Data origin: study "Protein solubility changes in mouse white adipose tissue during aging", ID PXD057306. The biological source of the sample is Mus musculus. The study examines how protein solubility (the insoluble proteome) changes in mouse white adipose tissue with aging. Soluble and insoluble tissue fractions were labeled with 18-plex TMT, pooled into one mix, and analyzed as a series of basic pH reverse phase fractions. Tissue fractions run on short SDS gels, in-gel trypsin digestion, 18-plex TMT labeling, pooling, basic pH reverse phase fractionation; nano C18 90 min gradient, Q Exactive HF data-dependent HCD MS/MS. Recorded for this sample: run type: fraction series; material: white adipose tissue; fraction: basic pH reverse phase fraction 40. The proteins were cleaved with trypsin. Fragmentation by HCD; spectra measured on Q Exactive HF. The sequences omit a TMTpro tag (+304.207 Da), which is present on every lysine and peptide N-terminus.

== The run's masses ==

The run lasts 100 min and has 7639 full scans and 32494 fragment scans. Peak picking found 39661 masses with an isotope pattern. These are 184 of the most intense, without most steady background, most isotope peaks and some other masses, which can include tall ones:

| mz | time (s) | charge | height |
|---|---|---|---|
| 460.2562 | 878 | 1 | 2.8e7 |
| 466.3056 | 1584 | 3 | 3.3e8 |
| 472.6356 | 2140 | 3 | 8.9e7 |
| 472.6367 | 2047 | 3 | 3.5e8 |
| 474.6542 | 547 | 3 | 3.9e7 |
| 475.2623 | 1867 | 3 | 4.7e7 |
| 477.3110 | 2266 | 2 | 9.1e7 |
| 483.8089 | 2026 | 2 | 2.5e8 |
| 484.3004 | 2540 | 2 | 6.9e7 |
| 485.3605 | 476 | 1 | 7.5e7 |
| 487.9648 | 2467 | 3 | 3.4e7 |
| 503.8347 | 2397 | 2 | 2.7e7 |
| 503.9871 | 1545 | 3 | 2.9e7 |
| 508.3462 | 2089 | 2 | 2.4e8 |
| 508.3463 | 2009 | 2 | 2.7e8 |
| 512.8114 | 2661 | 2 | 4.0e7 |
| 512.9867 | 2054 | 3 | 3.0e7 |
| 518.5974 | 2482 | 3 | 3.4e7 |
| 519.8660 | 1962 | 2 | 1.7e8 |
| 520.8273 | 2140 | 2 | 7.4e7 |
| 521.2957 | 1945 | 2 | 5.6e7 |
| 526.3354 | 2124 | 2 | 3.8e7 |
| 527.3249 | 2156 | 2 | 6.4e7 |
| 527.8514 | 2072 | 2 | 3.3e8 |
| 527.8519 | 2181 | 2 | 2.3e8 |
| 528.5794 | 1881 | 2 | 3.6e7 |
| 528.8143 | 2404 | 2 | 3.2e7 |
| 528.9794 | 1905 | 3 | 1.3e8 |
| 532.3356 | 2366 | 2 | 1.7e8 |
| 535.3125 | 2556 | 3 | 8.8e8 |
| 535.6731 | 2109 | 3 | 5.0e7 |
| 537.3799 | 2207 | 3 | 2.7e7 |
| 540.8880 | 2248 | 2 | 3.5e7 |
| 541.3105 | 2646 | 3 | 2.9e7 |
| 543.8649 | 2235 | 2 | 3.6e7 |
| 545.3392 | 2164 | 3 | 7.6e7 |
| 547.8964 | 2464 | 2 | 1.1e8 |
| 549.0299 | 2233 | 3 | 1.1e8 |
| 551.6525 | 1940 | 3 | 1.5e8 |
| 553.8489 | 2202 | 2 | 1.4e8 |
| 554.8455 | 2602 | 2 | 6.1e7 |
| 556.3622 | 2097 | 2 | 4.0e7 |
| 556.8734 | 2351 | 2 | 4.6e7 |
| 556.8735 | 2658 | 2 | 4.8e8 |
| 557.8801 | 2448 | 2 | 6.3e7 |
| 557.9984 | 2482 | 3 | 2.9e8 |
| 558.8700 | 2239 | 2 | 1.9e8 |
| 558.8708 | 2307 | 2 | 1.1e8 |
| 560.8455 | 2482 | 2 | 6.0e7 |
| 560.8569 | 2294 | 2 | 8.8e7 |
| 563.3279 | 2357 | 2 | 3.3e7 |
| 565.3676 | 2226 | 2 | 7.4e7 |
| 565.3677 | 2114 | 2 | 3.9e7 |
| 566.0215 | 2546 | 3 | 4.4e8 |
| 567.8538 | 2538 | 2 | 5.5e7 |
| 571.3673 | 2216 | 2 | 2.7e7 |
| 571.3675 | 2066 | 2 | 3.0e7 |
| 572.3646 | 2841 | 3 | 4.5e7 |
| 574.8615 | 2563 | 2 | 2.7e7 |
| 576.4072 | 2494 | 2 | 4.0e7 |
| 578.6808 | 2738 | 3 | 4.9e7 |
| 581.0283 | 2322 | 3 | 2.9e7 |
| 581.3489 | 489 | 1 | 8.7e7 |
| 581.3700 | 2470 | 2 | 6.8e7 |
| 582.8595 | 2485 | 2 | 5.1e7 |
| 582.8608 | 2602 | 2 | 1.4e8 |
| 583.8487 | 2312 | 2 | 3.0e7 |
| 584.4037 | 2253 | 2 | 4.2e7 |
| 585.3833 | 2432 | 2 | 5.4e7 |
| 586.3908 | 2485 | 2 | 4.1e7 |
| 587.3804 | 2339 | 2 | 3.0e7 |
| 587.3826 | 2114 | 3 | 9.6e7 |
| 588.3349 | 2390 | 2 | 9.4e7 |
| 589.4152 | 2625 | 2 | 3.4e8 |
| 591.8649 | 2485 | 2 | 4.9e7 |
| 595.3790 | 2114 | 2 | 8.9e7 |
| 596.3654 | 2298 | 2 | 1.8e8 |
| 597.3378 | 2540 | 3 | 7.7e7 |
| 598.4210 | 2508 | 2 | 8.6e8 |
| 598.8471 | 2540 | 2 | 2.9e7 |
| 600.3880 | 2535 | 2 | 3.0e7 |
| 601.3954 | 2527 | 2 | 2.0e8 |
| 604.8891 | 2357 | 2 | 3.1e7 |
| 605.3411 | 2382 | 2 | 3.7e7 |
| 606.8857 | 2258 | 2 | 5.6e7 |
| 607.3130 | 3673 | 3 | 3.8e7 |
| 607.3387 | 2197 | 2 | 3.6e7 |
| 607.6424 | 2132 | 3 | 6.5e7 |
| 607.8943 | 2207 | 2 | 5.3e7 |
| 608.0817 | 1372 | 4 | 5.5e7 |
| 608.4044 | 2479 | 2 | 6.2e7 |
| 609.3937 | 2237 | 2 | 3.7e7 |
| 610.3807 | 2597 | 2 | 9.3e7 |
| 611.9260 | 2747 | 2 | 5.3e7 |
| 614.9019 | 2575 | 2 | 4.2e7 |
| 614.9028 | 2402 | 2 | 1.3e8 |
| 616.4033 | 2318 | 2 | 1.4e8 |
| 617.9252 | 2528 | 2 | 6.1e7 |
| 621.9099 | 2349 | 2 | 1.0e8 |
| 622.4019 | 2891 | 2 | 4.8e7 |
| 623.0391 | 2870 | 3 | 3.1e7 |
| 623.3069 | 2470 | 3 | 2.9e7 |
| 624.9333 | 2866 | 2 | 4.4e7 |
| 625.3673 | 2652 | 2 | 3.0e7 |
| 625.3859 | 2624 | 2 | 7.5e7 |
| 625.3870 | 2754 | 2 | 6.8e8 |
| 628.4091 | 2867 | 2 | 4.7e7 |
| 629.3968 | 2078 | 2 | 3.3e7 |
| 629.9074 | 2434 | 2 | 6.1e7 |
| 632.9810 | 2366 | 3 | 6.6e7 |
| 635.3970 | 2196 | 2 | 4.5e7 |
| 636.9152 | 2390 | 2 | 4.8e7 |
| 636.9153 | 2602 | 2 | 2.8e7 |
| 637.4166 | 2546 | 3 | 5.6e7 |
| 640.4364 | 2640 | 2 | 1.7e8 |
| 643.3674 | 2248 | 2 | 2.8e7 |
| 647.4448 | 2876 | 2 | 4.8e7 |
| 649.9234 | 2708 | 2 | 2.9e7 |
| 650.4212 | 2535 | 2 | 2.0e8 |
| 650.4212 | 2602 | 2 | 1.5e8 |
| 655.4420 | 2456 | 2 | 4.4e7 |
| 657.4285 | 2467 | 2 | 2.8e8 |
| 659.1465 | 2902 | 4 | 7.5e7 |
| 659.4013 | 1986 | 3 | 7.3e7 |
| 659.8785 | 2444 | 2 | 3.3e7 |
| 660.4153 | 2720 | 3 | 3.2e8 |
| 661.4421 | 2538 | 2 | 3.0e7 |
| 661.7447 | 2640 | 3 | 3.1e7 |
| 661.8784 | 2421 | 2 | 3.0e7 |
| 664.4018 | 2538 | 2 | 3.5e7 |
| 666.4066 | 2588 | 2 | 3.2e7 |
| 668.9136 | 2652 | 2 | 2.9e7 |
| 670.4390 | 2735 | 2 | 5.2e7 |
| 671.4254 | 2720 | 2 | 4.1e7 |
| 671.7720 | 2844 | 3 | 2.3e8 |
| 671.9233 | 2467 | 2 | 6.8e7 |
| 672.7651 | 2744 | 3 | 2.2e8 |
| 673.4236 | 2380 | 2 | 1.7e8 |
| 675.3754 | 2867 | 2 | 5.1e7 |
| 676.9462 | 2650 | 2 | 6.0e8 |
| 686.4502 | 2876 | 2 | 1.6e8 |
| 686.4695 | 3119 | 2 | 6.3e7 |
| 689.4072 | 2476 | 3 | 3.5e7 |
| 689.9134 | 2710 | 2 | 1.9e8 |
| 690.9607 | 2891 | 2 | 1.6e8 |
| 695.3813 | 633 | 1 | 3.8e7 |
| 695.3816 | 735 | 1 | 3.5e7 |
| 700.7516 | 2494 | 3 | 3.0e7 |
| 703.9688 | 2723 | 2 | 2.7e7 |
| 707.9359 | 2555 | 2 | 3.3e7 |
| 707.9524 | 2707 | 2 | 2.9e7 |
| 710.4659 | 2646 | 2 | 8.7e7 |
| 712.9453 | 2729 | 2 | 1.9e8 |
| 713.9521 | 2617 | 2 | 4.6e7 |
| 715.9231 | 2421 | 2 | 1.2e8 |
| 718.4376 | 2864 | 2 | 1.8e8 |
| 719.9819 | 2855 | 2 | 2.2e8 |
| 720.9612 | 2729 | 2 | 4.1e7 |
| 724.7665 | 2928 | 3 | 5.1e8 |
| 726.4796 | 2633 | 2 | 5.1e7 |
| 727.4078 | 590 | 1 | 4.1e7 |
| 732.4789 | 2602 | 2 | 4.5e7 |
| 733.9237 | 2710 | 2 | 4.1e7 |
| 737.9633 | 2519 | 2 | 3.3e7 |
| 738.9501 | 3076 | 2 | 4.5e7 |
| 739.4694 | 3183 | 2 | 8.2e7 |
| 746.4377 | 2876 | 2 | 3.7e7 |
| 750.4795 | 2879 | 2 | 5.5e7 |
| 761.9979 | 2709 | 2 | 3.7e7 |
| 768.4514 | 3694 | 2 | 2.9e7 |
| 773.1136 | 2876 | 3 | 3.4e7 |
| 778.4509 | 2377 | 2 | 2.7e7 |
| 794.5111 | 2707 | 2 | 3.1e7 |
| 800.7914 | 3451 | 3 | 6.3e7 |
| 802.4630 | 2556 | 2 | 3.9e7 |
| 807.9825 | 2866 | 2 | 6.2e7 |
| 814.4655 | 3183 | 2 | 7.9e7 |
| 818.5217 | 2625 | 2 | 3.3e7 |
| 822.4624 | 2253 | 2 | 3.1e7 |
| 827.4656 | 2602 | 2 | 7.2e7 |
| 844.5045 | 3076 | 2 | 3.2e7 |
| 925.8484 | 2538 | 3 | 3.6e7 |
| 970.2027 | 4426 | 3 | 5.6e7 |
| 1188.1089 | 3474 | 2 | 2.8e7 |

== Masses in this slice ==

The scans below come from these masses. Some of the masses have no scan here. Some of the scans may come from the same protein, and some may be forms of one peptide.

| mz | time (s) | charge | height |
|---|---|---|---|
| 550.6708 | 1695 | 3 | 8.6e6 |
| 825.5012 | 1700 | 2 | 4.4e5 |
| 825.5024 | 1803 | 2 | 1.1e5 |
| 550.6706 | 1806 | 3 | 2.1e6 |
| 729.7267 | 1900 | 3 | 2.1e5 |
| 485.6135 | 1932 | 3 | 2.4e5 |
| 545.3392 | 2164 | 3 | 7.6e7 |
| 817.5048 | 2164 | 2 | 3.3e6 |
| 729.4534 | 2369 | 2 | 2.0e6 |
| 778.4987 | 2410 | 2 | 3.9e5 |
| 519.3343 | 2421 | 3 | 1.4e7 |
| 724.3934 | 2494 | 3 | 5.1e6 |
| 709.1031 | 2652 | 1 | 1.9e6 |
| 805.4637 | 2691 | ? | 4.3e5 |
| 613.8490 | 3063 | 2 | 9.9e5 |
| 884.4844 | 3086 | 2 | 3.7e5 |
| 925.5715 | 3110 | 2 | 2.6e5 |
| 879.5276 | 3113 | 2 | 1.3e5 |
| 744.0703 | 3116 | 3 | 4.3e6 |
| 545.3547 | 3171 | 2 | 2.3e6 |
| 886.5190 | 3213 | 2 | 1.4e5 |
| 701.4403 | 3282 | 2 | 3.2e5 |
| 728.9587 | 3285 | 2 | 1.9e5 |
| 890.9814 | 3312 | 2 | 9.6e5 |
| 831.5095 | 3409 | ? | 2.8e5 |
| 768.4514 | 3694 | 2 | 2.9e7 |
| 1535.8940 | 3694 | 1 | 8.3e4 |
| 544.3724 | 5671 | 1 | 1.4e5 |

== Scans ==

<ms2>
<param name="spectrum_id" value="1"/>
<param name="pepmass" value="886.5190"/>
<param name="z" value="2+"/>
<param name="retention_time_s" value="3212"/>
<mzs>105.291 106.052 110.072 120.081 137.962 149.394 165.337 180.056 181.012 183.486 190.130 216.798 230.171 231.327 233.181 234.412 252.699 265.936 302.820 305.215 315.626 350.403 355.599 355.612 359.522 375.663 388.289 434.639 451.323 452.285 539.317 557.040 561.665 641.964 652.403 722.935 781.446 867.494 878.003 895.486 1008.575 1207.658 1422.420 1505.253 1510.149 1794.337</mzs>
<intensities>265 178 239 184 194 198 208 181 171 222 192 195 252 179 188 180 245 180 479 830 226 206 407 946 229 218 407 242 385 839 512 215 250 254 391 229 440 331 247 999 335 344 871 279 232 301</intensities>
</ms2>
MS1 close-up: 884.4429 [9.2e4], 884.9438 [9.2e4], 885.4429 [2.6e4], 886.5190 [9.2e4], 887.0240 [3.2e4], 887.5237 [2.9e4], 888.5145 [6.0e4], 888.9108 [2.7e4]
Match: FSLENLQANK
Posterior probability: 0.99
Other contenders: none
Fragment matches: y1 451.32, b1 452.29, b2 539.32, b3 652.40, b4 781.45, b5 895.49, b6 1008.58, a5 867.49, parent-17(2+) 878.00, immonium F 120.08, intact tag 305.22

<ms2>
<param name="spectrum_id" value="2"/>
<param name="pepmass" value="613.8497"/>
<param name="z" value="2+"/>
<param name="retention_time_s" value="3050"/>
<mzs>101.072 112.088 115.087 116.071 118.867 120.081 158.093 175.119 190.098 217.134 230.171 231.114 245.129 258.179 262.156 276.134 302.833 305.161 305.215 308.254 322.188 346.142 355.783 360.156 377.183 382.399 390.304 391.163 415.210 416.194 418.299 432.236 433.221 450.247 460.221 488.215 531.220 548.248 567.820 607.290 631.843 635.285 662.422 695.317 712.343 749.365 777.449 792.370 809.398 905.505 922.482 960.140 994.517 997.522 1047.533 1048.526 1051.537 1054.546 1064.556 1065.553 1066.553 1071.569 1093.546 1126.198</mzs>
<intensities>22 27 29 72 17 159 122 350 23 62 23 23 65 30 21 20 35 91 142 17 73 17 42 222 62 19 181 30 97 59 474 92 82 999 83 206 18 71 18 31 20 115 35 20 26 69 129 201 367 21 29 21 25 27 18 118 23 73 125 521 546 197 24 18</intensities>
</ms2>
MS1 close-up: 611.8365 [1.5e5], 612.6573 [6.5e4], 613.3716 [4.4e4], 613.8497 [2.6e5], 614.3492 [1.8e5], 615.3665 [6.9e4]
Match: LPFDQFR
Posterior probability: 0.99
Other contenders: none
Fragment matches: y1 175.12, y2 322.19, y3 450.25, y5 712.34, y6 809.40, b1 418.30, b3 662.42, b4 777.45, b5 905.51, y1-17 158.09, y2-17 305.16, y3-18 432.24, y3-17 433.22, y4-17 548.25, y5-17 695.32, y6-17 792.37, a1 390.30, int. PF-28 217.13, int. PF 245.13, int. QF 276.13, int. PFD 360.16, int. FDQ 391.16, int. PFDQ 488.22, int. PFDQF 635.29, immonium Q 101.07, immonium R-17 112.09, immonium F 120.08, intact tag 305.22

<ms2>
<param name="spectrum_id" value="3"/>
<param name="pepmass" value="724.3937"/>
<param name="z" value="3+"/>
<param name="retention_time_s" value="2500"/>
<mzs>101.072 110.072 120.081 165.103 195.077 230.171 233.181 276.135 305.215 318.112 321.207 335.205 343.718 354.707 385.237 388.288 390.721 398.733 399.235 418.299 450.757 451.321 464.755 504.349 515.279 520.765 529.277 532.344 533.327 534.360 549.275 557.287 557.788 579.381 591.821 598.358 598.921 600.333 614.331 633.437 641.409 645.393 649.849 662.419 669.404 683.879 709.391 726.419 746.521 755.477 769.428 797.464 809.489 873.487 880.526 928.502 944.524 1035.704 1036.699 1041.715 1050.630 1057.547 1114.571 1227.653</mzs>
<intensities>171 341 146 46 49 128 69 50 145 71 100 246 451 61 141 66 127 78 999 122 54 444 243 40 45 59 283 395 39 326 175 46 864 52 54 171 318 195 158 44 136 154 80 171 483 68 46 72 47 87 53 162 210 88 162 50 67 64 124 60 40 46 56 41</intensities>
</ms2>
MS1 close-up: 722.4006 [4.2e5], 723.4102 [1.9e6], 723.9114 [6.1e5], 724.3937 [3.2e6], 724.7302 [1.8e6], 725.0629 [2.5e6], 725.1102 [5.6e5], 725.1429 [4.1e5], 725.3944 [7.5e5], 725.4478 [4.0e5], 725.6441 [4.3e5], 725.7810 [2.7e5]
Match: LNHQMEGLAFQM[Oxidation]K
Posterior probability: 0.99
Other contenders: none
Fragment matches: y1 451.32, y2 598.36, y3 726.42, y4 873.49, y5 944.52, b1 418.30, b2 532.34, b3 669.40, b3(2+) 335.21, b4 797.46, b4(2+) 399.24, b5 928.50, b5(2+) 464.76, b6 1057.55, b6(2+) 529.28, b7 1114.57, b7(2+) 557.79, b8 1227.65, b8(2+) 614.33, b9(2+) 649.85, y2-64 534.36, y3-64 662.42, y3-17 709.39, y4-64 809.49, y5-64 880.53, y7-64 1050.63, b4-17(2+) 390.72, b6-17(2+) 520.77, b7-17(2+) 549.28, a2 504.35, a3 641.41, int. FQ 276.14, int. MEG 318.11, immonium Q 101.07, immonium H 110.07, immonium F 120.08, intact tag 305.22

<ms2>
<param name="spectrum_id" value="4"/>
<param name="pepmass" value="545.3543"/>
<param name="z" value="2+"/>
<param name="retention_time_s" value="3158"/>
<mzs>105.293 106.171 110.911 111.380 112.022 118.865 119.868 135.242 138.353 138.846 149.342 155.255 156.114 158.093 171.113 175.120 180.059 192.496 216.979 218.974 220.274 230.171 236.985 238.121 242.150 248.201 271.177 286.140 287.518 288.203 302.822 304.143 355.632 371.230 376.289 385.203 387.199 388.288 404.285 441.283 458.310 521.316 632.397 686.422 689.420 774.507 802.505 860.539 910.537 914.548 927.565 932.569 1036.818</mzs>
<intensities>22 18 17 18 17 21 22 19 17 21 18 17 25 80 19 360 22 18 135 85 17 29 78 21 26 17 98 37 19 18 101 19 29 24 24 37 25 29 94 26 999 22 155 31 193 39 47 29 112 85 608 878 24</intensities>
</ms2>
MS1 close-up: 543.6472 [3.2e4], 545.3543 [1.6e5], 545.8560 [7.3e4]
Match: VLDGILR
Posterior probability: 0.95
Other contenders: none
Fragment matches: y1 175.12, y2 288.20, y4 458.31, y6 686.42, b1 404.29, b3 632.40, b4 689.42, b5 802.51, y1-17 158.09, y2-17 271.18, y4-17 441.28, a1 376.29, a5 774.51, int. GI 171.11, int. LDG 286.14

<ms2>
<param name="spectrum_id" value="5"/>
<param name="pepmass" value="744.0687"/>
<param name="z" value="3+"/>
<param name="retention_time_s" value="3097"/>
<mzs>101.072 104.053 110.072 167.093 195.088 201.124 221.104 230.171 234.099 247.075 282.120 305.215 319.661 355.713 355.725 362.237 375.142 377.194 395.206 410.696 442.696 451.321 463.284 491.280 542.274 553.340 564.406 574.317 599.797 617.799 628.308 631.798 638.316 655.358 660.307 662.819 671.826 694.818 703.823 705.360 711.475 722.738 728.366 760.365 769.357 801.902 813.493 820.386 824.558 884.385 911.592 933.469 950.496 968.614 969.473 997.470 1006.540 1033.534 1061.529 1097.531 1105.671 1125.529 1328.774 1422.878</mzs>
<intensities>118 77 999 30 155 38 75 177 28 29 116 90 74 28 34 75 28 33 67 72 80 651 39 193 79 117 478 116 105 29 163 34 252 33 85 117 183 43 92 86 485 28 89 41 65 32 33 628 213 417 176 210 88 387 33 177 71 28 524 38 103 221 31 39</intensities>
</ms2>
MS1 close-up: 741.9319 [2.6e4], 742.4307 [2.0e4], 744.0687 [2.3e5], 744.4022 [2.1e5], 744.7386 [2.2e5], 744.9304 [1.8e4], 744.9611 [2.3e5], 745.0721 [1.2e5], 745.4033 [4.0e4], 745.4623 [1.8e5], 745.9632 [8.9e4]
Match: GEM[Oxidation]MDLQHGSLFLK
Posterior probability: 0.99
Other contenders: none
Fragment matches: y1 451.32, y2 564.41, y3 711.48, y4 824.56, y5 911.59, y6 968.61, y7 1105.67, y7(2+) 553.34, b1 362.24, b2 491.28, b3 638.32, b4 769.36, b5 884.39, b6 997.47, b7 1125.53, b8(2+) 631.80, b9(2+) 660.31, b10(2+) 703.82, b11(2+) 760.37, b3-64 574.32, b4-64 705.36, b5-64 820.39, b6-64 933.47, b7-64 1061.53, b10-18(2+) 694.82, a2 463.28, a6 969.47, a7 1097.53, parent-64(3+) 722.74, int. HG-28 167.09, int. HG 195.09, int. SL 201.12, int. MD 247.08, int. HGS 282.12, int. HGSL 395.21, immonium Q 101.07, immonium M 104.05, immonium H 110.07, intact tag 305.22

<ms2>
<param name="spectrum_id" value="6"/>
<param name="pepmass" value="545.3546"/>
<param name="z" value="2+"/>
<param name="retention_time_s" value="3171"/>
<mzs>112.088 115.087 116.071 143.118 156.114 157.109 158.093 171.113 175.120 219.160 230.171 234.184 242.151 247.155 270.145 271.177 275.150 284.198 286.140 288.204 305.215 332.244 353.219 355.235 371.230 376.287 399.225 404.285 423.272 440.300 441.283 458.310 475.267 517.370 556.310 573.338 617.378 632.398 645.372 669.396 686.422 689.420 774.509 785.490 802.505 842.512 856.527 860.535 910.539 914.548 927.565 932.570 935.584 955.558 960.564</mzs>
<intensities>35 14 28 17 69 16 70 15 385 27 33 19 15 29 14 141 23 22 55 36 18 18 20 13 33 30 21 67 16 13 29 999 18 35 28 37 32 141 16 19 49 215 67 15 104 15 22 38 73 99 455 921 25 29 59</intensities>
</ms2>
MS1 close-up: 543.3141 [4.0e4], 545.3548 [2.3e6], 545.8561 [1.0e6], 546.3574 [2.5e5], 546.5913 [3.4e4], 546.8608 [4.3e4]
Same precursor as scan 4 and at about the same time. Shared peaks include scan 4's b1, b3, b4, b5, y1, y2, y4 and y6.
Match: VLDGILR
Posterior probability: 0.99
Other contenders: none
Fragment matches: y1 175.12, y2 288.20, y4 458.31, y5 573.34, y6 686.42, b1 404.29, b2 517.37, b3 632.40, b4 689.42, b5 802.51, y1-18 157.11, y1-17 158.09, y2-17 271.18, y4-18 440.30, y4-17 441.28, y5-17 556.31, y6-17 669.40, a1 376.29, a5 774.51, int. GI-28 143.12, int. GI 171.11, int. GIL 284.20, int. LDG 286.14, int. LDGI 399.23, immonium R-17 112.09, intact tag 305.22

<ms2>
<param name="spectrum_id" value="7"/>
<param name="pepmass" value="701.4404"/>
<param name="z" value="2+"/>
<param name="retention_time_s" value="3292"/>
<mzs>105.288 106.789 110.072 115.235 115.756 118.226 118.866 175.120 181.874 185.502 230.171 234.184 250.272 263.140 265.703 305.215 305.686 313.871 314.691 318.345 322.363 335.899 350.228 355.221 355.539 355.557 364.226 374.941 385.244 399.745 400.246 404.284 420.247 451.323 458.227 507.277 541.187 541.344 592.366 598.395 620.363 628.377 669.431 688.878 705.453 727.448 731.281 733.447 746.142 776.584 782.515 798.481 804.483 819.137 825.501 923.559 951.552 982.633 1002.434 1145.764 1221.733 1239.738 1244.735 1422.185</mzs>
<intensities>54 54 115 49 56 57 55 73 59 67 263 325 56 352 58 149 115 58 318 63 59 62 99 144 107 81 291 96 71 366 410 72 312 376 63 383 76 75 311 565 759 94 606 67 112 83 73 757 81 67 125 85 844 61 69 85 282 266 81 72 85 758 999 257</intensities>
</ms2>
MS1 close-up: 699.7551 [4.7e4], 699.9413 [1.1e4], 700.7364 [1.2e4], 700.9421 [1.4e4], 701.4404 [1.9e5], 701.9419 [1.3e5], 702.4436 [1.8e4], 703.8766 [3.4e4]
Match: DSLLAFK
Posterior probability: 0.90
Other contenders: none
Fragment matches: y1 451.32, y2 598.40, y3 669.43, y4 782.52, y6 982.63, b1 420.25, b2 507.28, b3 620.36, b4 733.45, b5 804.48, b6 951.55, a3 592.37, a4 705.45, a6 923.56, intact tag 305.22

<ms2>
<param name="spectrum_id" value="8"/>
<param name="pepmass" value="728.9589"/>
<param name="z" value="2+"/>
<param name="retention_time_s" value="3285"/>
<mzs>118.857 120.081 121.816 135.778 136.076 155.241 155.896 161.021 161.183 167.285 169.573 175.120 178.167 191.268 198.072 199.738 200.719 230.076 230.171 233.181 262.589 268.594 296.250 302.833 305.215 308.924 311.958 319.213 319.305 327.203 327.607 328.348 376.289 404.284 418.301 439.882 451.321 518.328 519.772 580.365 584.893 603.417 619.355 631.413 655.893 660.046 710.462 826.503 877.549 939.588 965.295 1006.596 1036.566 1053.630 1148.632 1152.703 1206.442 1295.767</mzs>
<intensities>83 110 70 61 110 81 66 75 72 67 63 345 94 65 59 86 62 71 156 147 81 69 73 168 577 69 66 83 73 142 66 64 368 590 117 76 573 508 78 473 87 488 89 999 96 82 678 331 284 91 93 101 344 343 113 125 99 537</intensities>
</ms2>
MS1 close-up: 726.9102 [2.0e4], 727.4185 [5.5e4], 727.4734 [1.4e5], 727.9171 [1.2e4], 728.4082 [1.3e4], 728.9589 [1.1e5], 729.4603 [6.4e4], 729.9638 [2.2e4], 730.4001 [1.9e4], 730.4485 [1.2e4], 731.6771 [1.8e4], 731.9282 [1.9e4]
Match: VNLVFEK
Posterior probability: 0.95
Other contenders: none
Fragment matches: y1 451.32, y2 580.37, y4 826.50, y5 939.59, y6 1053.63, b1 404.28, b2 518.33, b3 631.41, b5 877.55, b6 1006.60, a1 376.29, a3 603.42, int. NLV 327.20, immonium F 120.08, intact tag 305.22

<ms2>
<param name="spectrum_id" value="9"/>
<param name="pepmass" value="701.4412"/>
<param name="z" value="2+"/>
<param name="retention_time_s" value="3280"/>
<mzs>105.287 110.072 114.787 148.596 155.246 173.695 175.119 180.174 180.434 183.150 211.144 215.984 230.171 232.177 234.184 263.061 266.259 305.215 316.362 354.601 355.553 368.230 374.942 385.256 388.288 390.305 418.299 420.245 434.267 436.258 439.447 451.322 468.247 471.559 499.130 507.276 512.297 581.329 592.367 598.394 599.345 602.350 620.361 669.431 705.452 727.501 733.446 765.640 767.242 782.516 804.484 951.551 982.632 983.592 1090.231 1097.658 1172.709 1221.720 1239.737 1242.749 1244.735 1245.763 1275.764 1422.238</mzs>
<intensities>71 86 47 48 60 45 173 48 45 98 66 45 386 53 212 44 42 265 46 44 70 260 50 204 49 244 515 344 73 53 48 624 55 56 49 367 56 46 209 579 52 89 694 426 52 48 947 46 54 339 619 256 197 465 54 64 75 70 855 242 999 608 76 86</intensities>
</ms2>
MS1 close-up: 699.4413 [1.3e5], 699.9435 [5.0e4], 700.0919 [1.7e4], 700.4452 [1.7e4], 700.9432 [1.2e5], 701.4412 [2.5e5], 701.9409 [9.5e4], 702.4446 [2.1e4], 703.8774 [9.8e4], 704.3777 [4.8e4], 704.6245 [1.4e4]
Same precursor as scan 7 and at about the same time. The peaks in common include scan 7's b4, b5, b6, y1, y2, y3, y4 and y6.
Match: DSLLAFK
Posterior probability: 0.90
Other contenders: none
Fragment matches: y1 451.32, y2 598.39, y3 669.43, y4 782.52, y6 982.63, b1 420.25, b2 507.28, b3 620.36, b4 733.45, b5 804.48, b6 951.55, b3-18 602.35, a3 592.37, a4 705.45, intact tag 305.22

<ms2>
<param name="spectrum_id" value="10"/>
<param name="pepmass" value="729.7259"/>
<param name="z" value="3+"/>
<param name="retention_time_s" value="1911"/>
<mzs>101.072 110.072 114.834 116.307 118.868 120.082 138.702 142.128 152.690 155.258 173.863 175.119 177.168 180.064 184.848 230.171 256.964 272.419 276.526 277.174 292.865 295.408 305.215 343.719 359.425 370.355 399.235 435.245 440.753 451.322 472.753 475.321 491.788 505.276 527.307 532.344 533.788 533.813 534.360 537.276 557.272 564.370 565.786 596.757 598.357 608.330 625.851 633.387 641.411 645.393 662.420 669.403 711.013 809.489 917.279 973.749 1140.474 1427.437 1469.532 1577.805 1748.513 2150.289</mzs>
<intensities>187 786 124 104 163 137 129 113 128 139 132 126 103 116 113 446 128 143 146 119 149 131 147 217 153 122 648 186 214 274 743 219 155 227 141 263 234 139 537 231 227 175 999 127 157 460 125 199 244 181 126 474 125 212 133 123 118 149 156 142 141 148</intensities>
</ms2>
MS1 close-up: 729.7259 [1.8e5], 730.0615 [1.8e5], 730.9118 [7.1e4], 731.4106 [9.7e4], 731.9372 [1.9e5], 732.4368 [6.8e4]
Compared with scan 3, this peptide measures about 16.00 Da heavier. Recurring here: scan 3's b2, b3, b4(2+), y1 and y2. Moved by the same mass, divided by the ion's charge: that scan's b5(2+) to 472.75, b6(2+) to 537.28, b7(2+) to 565.79.
Match: LNHQM[Oxidation]EGLAFQM[Oxidation]K
Posterior probability: 0.99
Other contenders: none
Fragment matches: y1 451.32, y2 598.36, b2 532.34, b3 669.40, b4(2+) 399.24, b5(2+) 472.75, b6(2+) 537.28, b7(2+) 565.79, y2-64 534.36, y3-64 662.42, y4-64 809.49, b7-17(2+) 557.27, a3 641.41, immonium Q 101.07, immonium H 110.07, immonium F 120.08, intact tag 305.22

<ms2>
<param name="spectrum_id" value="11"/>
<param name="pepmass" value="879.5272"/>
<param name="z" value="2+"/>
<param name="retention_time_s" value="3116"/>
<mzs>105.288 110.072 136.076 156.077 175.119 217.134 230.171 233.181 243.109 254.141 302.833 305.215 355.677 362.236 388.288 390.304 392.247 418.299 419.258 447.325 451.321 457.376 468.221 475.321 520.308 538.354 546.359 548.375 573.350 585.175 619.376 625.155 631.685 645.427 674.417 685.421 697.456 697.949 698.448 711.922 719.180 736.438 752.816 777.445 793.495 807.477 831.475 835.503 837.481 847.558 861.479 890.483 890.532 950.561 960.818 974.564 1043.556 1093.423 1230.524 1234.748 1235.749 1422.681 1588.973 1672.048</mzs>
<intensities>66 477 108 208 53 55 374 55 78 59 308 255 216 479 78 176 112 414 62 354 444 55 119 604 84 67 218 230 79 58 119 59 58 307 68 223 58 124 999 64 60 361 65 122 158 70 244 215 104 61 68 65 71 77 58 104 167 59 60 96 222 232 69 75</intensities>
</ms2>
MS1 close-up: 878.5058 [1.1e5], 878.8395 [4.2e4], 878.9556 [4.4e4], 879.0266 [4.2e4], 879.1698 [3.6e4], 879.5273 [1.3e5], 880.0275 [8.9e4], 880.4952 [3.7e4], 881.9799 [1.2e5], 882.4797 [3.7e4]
Match: NTVQNLVFSK
Posterior probability: 0.90
Other contenders: none
Fragment matches: y1 451.32, y2 538.35, y3 685.42, b1 419.26, b2 520.31, b3 619.38, b5 861.48, b6 974.56, intact tag 305.22

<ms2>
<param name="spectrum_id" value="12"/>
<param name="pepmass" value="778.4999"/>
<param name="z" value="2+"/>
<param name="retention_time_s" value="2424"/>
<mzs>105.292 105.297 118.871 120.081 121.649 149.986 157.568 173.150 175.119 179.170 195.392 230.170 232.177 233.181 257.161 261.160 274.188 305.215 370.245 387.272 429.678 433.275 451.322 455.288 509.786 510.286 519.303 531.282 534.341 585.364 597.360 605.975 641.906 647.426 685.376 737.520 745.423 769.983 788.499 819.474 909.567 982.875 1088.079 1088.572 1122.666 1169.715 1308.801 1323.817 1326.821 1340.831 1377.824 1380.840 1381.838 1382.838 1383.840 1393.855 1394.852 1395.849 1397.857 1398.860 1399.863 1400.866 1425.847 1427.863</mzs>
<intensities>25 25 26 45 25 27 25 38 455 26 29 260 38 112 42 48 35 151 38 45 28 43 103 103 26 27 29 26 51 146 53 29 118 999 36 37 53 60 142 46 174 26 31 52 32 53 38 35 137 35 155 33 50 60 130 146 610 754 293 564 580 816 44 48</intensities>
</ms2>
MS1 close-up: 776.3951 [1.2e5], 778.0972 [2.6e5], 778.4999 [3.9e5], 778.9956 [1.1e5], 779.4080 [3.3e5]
Match: KGDIFLVR
Posterior probability: 0.99
Other contenders: none
Fragment matches: y1 175.12, y2 274.19, y3 387.27, y4 534.34, y5 647.43, y7 819.47, b1 737.52, b3 909.57, b5 1169.72, b5(2+) 585.36, b6(2+) 641.91, y2-17 257.16, y3-17 370.25, y6-17 745.42, parent-17(2+) 769.98, immonium F 120.08, intact tag 305.22

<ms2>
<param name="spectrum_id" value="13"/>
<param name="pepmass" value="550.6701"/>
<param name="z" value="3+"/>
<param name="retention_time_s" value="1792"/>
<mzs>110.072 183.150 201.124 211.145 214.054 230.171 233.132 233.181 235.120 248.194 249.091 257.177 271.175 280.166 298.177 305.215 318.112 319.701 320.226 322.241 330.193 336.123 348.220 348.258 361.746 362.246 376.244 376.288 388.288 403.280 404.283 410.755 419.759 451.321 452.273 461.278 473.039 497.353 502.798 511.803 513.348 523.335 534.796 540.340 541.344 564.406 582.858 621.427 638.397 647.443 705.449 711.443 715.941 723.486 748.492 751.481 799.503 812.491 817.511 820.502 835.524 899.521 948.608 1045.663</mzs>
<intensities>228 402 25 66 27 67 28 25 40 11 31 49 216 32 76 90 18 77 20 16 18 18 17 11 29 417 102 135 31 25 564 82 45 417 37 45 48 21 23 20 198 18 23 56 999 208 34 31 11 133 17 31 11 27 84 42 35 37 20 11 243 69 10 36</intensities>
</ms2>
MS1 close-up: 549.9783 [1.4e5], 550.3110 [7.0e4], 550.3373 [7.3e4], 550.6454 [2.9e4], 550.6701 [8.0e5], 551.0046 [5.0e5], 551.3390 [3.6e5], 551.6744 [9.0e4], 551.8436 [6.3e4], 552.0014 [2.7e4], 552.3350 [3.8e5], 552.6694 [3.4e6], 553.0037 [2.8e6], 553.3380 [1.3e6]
Match: VHPISTM[Oxidation]IK
Posterior probability: 0.99
Other contenders: none
Fragment matches: y1 451.32, y2 564.41, y3 711.44, y4 812.49, y5 899.52, b1 404.28, b2 541.34, b2(2+) 271.18, b3 638.40, b3(2+) 319.70, b4 751.48, b4(2+) 376.24, b5(2+) 419.76, y3-64 647.44, y4-64 748.49, y5-64 835.52, y6-64 948.61, y7-64 1045.66, b2-18 523.34, b5-18 820.50, b5-18(2+) 410.76, b6-18(2+) 461.28, b7-18(2+) 534.80, a1 376.29, a2 513.35, a4 723.49, int. PI-28 183.15, int. IS 201.12, int. PI 211.15, int. HP 235.12, int. TM[Oxidation] 249.09, int. PIS-18 280.17, int. PIS 298.18, int. STM[Oxidation]-18 318.11, int. STM[Oxidation] 336.12, immonium H 110.07, intact tag 305.22

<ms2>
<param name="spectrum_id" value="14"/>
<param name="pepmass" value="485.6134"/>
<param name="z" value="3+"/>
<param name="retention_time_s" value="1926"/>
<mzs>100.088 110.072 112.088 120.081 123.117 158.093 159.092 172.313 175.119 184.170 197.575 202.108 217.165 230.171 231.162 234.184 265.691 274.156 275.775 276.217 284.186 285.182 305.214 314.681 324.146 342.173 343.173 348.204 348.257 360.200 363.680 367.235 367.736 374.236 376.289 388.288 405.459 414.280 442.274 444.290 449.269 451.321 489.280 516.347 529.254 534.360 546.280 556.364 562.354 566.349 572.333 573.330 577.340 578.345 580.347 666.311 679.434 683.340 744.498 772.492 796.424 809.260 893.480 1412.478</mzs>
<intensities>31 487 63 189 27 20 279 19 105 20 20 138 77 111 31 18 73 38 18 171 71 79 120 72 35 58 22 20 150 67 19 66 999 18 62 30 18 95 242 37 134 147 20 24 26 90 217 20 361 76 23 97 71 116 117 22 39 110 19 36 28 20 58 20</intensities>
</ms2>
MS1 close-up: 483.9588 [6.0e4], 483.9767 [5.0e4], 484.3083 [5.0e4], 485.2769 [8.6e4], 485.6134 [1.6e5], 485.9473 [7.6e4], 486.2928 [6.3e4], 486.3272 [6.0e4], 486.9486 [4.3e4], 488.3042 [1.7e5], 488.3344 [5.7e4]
Match: GSLPLHWANR
Posterior probability: 0.99
Other contenders: none
Fragment matches: y1 175.12, y3 360.20, y4 546.28, y5 683.34, y5(2+) 342.17, y6 796.42, y7 893.48, b2 449.27, b3 562.35, b5 772.49, y1-17 158.09, y3-17 343.17, y4-17 529.25, y5-17 666.31, a3 534.36, a5 744.50, int. PLH 348.20, immonium H 110.07, immonium R-17 112.09, immonium W 159.09, intact tag 305.21

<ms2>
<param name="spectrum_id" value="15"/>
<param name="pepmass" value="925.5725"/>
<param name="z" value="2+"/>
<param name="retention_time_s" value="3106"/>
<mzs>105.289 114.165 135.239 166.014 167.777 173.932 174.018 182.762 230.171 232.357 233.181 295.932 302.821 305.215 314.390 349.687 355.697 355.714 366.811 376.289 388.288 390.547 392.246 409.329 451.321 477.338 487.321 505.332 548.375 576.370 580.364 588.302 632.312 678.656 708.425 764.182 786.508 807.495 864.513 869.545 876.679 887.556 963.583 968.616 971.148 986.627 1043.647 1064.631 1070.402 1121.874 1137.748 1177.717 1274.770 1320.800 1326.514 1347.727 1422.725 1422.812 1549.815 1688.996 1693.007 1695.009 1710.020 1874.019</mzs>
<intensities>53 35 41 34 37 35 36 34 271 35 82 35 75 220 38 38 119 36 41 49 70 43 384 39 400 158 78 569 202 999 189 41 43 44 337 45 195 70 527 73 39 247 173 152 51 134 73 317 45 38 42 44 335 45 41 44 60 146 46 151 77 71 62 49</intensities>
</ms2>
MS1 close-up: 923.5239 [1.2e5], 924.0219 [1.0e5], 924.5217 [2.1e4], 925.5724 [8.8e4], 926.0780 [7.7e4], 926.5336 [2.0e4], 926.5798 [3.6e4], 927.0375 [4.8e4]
Match: SLAPLTVGVQEK
Posterior probability: 0.99
Other contenders: none
Fragment matches: y1 451.32, y2 580.36, y3 708.43, y4 807.50, y5 864.51, y6 963.58, y7 1064.63, y8 1177.72, y9 1274.77, b1 392.25, b2 505.33, b3 576.37, b5 786.51, b6 887.56, b7 986.63, b8 1043.65, b2-18 487.32, b6-18 869.55, b7-18 968.62, a2 477.34, a3 548.38, intact tag 305.22

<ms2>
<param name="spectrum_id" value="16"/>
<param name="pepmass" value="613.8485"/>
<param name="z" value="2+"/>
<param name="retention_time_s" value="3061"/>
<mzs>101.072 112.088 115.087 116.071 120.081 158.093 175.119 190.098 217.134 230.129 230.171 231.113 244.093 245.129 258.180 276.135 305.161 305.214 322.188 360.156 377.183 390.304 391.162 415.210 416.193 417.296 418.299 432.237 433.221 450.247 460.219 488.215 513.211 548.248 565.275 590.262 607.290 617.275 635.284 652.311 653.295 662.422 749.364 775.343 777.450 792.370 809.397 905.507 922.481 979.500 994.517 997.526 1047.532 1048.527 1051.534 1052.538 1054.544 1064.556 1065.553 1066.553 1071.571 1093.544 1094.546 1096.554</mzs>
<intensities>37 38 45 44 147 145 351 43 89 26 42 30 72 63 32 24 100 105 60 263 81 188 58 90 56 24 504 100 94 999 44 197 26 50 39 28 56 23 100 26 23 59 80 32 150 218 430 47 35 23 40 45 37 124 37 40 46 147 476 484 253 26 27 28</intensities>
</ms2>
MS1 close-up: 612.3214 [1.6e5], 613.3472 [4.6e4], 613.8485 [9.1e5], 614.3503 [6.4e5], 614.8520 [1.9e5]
The same precursor as scan 2 and at about the same time. The peaks in common include that scan's b1, b3, b4, b5, y1, y2, y3 and y6.
Match: LPFDQFR
Posterior probability: 0.98
Other contenders: none
Fragment matches: y1 175.12, y2 322.19, y3 450.25, y4 565.28, y6 809.40, b1 418.30, b3 662.42, b4 777.45, b5 905.51, y1-17 158.09, y2-17 305.16, y3-18 432.24, y3-17 433.22, y4-17 548.25, y6-17 792.37, a1 390.30, int. PF-28 217.13, int. DQ 244.09, int. PF 245.13, int. QF 276.14, int. PFD 360.16, int. FDQ 391.16, int. PFDQ 488.22, int. PFDQF 635.28, immonium Q 101.07, immonium R-17 112.09, immonium F 120.08, intact tag 305.21

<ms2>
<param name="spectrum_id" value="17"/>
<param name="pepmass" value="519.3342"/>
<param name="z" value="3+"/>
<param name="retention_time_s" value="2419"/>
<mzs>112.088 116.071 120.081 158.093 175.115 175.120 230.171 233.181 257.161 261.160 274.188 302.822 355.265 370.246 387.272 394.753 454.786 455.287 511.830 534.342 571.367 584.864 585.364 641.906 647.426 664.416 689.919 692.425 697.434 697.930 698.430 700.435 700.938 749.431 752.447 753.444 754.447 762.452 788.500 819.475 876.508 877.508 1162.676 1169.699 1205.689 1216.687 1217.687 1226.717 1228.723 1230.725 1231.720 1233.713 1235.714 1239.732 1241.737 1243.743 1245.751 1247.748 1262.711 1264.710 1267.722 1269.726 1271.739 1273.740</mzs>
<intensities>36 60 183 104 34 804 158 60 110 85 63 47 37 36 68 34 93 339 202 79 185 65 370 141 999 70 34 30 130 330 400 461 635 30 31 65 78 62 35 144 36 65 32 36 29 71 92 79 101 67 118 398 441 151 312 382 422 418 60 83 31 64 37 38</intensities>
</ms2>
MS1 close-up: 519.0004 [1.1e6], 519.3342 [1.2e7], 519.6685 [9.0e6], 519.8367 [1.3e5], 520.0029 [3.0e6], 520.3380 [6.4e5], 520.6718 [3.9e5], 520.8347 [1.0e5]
The same neutral mass as scan 12, in a different charge state and at about the same time. Shared peaks include that scan's b5(2+), b6(2+), y1, y2, y3, y4, y5 and y7.
Match: KGDIFLVR
Posterior probability: 0.99
Other contenders: none
Fragment matches: y1 175.12, y2 274.19, y3 387.27, y4 534.34, y5 647.43, y6 762.45, y7 819.48, b3(2+) 455.29, b4(2+) 511.83, b5(2+) 585.36, b6(2+) 641.91, y1-17 158.09, y2-17 257.16, y3-17 370.25, immonium R-17 112.09, immonium F 120.08

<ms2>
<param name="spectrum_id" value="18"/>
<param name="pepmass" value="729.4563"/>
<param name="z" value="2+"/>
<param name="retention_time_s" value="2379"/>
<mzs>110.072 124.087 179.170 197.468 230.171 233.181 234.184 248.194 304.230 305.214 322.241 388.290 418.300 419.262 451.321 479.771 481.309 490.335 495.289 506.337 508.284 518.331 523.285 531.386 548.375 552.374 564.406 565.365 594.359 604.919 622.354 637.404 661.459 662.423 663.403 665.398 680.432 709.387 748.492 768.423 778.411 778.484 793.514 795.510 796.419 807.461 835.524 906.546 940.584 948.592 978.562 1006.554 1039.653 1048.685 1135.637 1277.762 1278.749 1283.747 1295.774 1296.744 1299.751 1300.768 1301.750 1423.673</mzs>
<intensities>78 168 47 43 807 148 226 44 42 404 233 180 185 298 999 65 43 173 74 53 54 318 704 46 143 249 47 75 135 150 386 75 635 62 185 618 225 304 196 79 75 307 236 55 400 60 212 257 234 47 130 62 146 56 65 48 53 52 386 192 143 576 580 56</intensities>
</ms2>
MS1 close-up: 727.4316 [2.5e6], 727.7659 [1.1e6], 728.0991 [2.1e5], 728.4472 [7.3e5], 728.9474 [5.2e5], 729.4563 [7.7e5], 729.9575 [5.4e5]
Match: NVFLQTK
Posterior probability: 0.99
Other contenders: none
Fragment matches: y1 451.32, y2 552.37, y3 680.43, y4 793.51, y5 940.58, y6 1039.65, b1 419.26, b2 518.33, b3 665.40, b4 778.48, b5 906.55, y3-18 662.42, y3-17 663.40, a2 490.34, a3 637.40, intact tag 305.21

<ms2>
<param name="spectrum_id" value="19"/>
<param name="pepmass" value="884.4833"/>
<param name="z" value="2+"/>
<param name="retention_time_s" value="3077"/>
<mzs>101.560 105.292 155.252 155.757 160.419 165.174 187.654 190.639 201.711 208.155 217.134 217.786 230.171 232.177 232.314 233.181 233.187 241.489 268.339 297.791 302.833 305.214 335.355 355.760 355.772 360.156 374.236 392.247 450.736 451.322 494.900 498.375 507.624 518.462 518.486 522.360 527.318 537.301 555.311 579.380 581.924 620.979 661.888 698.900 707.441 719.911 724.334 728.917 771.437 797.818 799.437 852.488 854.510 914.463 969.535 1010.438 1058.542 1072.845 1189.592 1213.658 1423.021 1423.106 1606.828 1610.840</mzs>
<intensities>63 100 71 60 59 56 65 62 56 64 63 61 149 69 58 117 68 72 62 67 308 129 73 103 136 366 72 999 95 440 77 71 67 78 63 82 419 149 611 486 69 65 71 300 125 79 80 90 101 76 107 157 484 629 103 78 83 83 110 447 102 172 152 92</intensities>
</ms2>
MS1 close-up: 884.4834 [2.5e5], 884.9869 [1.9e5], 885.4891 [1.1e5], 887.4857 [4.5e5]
Match: SYPFDFQGAK
Posterior probability: 0.99
Other contenders: none
Fragment matches: y1 451.32, y2 522.36, y3 579.38, y4 707.44, y5 854.51, y6 969.54, y8 1213.66, b1 392.25, b2 555.31, b4 799.44, b5 914.46, b7 1189.59, b2-18 537.30, a2 527.32, a4 771.44, int. PFD 360.16, intact tag 305.21

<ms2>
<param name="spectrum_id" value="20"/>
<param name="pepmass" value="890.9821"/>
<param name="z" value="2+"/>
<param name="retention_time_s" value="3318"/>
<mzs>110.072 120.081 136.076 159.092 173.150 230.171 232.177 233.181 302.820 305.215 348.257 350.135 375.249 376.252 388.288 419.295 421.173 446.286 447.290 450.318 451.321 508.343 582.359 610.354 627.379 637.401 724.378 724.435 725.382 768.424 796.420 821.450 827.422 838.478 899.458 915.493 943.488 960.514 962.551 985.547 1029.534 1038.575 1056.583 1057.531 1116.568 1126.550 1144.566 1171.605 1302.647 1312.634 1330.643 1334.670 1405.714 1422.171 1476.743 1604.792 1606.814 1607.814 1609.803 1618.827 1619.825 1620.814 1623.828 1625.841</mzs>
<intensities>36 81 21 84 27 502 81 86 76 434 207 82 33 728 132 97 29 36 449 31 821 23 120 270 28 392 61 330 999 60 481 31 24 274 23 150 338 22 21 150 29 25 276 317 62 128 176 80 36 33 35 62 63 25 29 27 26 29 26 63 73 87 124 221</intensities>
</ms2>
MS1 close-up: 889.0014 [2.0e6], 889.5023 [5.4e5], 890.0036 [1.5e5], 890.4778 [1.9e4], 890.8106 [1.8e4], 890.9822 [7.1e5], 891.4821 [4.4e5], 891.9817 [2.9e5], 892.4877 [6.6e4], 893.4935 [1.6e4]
Match: AAYDAFNSWK
Posterior probability: 0.99
Other contenders: none
Fragment matches: y1 451.32, y2 637.40, y3 724.44, y4 838.48, y5 985.55, y6 1056.58, y7 1171.61, y8 1334.67, y9 1405.71, b1 376.25, b2 447.29, b3 610.35, b4 725.38, b5 796.42, b6 943.49, b7 1057.53, b8 1144.57, b9 1330.64, y4-17 821.45, y6-18 1038.58, b8-18 1126.55, b9-18 1312.63, a1 348.26, a2 419.30, a3 582.36, a5 768.42, a6 915.49, a7 1029.53, a8 1116.57, a9 1302.65, int. AYD 350.14, int. AYDA 421.17, immonium F 120.08, immonium Y 136.08, immonium W 159.09, intact tag 305.22

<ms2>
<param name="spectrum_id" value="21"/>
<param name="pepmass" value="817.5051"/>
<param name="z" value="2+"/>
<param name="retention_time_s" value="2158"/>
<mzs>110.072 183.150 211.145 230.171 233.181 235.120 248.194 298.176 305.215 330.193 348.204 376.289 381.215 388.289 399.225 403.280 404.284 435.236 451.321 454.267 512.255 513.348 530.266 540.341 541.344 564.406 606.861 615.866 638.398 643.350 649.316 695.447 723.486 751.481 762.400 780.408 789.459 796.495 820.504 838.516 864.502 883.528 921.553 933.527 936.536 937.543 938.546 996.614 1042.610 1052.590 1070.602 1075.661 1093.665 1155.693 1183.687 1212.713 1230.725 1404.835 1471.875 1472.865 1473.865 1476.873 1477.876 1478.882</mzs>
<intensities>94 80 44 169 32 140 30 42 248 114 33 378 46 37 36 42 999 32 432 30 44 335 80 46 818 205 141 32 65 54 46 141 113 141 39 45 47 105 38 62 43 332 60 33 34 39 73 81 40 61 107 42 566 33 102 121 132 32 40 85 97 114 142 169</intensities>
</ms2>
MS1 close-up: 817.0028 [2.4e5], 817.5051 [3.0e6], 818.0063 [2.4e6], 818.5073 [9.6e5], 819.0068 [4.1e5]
Compared with scan 13, this peptide measures about 15.99 Da lighter. Recurring here: scan 13's b1, b2, b3, b4, y1 and y2. Shifted by that mass: that scan's y3 to 695.45, y4 to 796.50, y5 to 883.53.
Match: VHPISTMIK
Posterior probability: 0.99
Other contenders: none
Fragment matches: y1 451.32, y2 564.41, y3 695.45, y4 796.50, y5 883.53, y6 996.61, y7 1093.67, y8 1230.73, y8(2+) 615.87, b1 404.28, b2 541.34, b3 638.40, b4 751.48, b5 838.52, b7 1070.60, b8 1183.69, y7-18 1075.66, y8-18 1212.71, y8-18(2+) 606.86, b5-18 820.50, b6-18 921.55, b7-18 1052.59, a1 376.29, a2 513.35, a4 723.49, a7 1042.61, a8 1155.69, int. PI-28 183.15, int. PI 211.15, int. HP 235.12, int. PIS 298.18, int. HPI 348.20, int. PIST 399.23, int. HPIS 435.24, int. PISTM 530.27, int. PISTMI 643.35, immonium H 110.07, intact tag 305.22

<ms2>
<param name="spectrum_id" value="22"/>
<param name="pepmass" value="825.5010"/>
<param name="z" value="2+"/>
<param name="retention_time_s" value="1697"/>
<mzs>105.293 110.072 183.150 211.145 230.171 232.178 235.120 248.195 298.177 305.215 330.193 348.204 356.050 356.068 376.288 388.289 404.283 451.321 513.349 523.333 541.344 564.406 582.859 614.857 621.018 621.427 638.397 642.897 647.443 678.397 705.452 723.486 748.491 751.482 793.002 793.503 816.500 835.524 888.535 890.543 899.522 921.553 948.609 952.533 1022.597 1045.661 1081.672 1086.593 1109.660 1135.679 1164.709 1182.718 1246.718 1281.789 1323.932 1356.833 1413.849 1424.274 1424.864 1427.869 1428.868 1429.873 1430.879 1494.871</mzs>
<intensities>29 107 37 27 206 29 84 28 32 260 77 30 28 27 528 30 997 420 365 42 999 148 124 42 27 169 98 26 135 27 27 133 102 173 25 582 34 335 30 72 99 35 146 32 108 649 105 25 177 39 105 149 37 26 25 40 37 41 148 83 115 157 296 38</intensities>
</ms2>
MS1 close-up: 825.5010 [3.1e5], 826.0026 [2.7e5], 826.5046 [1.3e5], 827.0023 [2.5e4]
Same neutral mass as scan 13, at another charge, but 2 min earlier. The peaks in common include that scan's b1, b2, b3, b4, y1, y2 and y5.
Match: VHPISTM[Oxidation]IK
Posterior probability: 0.99
Other contenders: none
Fragment matches: y1 451.32, y2 564.41, y5 899.52, y7 1109.66, y8 1246.72, b1 404.28, b2 541.34, b3 638.40, b4 751.48, b7 1086.59, y3-64 647.44, y4-64 748.49, y5-64 835.52, y6-64 948.61, y7-64 1045.66, y8-64 1182.72, y8-18(2+) 614.86, b2-18 523.33, b6-18 921.55, b7-64 1022.60, b8-64 1135.68, a1 376.29, a2 513.35, a4 723.49, parent-64(2+) 793.50, parent-18(2+) 816.50, int. PI-28 183.15, int. PI 211.15, int. HP 235.12, int. PIS 298.18, int. HPI 348.20, immonium H 110.07, intact tag 305.22

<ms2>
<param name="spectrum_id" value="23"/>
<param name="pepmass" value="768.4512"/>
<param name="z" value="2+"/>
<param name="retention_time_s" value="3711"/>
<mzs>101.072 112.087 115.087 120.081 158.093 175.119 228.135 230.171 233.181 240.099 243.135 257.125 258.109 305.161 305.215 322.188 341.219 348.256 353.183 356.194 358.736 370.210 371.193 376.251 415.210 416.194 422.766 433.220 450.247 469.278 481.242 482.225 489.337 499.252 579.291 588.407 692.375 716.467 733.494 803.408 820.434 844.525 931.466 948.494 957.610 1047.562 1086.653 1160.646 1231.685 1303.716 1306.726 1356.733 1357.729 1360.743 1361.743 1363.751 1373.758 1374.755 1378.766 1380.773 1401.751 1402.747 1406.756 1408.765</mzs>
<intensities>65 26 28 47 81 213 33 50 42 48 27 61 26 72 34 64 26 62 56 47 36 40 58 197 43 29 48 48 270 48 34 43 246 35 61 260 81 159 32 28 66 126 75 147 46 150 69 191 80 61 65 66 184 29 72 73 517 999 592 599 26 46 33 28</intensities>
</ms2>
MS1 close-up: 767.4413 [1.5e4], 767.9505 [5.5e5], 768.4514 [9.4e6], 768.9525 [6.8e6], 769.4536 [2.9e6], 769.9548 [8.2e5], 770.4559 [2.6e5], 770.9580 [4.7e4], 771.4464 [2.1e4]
Match: ALVQQLEQFR
Posterior probability: 0.99
Other contenders: none
Fragment matches: y1 175.12, y2 322.19, y3 450.25, y4 579.29, y5 692.38, y6 820.43, y7 948.49, y8 1047.56, y9 1160.65, b1 376.25, b2 489.34, b3 588.41, b4 716.47, b5 844.53, b6 957.61, b7 1086.65, y1-17 158.09, y2-17 305.16, y3-17 433.22, y6-17 803.41, y7-17 931.47, a1 348.26, int. LVQ 341.22, int. QLE-18 353.18, int. VQQ 356.19, int. QQL 370.21, int. QLE 371.19, int. LVQQ 469.28, int. QQLE 499.25, immonium Q 101.07, immonium R-17 112.09, immonium F 120.08, intact tag 305.22

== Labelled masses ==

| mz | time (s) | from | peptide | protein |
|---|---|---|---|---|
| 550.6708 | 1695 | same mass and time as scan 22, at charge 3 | VHPISTM[Oxidation]IK | Ldha |
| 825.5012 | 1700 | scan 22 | VHPISTM[Oxidation]IK | Ldha |
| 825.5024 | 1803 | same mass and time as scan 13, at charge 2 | VHPISTM[Oxidation]IK | Ldha |
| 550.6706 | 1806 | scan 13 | VHPISTM[Oxidation]IK | Ldha |
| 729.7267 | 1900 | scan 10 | LNHQM[Oxidation]EGLAFQM[Oxidation]K | Apoa4 |
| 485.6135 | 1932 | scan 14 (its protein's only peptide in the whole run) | GSLPLHWANR | Nop14 (rests on one peptide) |
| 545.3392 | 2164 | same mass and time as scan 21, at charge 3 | VHPISTMIK | Ldha |
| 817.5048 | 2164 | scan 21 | VHPISTMIK | Ldha |
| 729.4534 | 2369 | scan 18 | NVFLQTK | Fcgbpl1 |
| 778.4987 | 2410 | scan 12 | KGDIFLVR | Vcp |
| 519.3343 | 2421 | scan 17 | KGDIFLVR | Vcp |
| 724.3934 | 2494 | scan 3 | LNHQMEGLAFQM[Oxidation]K | Apoa4 |
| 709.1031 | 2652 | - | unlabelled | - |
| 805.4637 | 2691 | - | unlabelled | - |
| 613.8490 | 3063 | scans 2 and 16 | LPFDQFR | Entpd1 |
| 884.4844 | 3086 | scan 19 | SYPFDFQGAK | Entpd1 |
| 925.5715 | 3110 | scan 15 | SLAPLTVGVQEK | Apoa4 |
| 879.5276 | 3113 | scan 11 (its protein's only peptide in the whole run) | NTVQNLVFSK | Hlcs (rests on one peptide) |
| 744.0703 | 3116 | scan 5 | GEM[Oxidation]MDLQHGSLFLK | Ldha |
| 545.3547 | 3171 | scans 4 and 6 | VLDGILR | Fcgbpl1 |
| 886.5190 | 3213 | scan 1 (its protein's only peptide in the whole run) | FSLENLQANK | Trim34a (or a close relative) (rests on one peptide) |
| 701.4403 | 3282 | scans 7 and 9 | DSLLAFK | Fcgbpl1 |
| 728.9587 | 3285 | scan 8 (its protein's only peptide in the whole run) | VNLVFEK | Cgnl1 (rests on one peptide) |
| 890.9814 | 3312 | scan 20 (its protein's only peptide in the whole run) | AAYDAFNSWK | Aldh5a1 (rests on one peptide) |
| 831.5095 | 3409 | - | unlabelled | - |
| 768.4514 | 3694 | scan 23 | ALVQQLEQFR | Apoa4 |
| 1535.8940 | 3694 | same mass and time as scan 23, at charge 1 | ALVQQLEQFR | Apoa4 |
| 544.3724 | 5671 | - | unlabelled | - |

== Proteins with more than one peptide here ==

- Scans 2, 16 and 19: 2 peptides of Ectonucleoside triphosphate diphosphohydrolase 1 (Entpd1, P55772). These scans cover residues 158-167 and 308-314 of its 510 residues.
- Scans 3, 10, 15 and 23: 3 peptides of Apolipoprotein A-IV (Apoa4, P06728). These scans cover residues 222-246 and 317-326 of its 395 residues.
- Scans 4, 6, 7, 9 and 18: 3 peptides of Mucin-2 (Fcgbpl1, E9PVG8). These scans cover residues 90-96, 819-825 and 2127-2133 of its 2581 residues.
- Scans 5, 13, 21 and 22: 2 peptides of L-lactate dehydrogenase A chain (Ldha, P06151). These scans cover residues 60-73 and 270-278 of its 332 residues.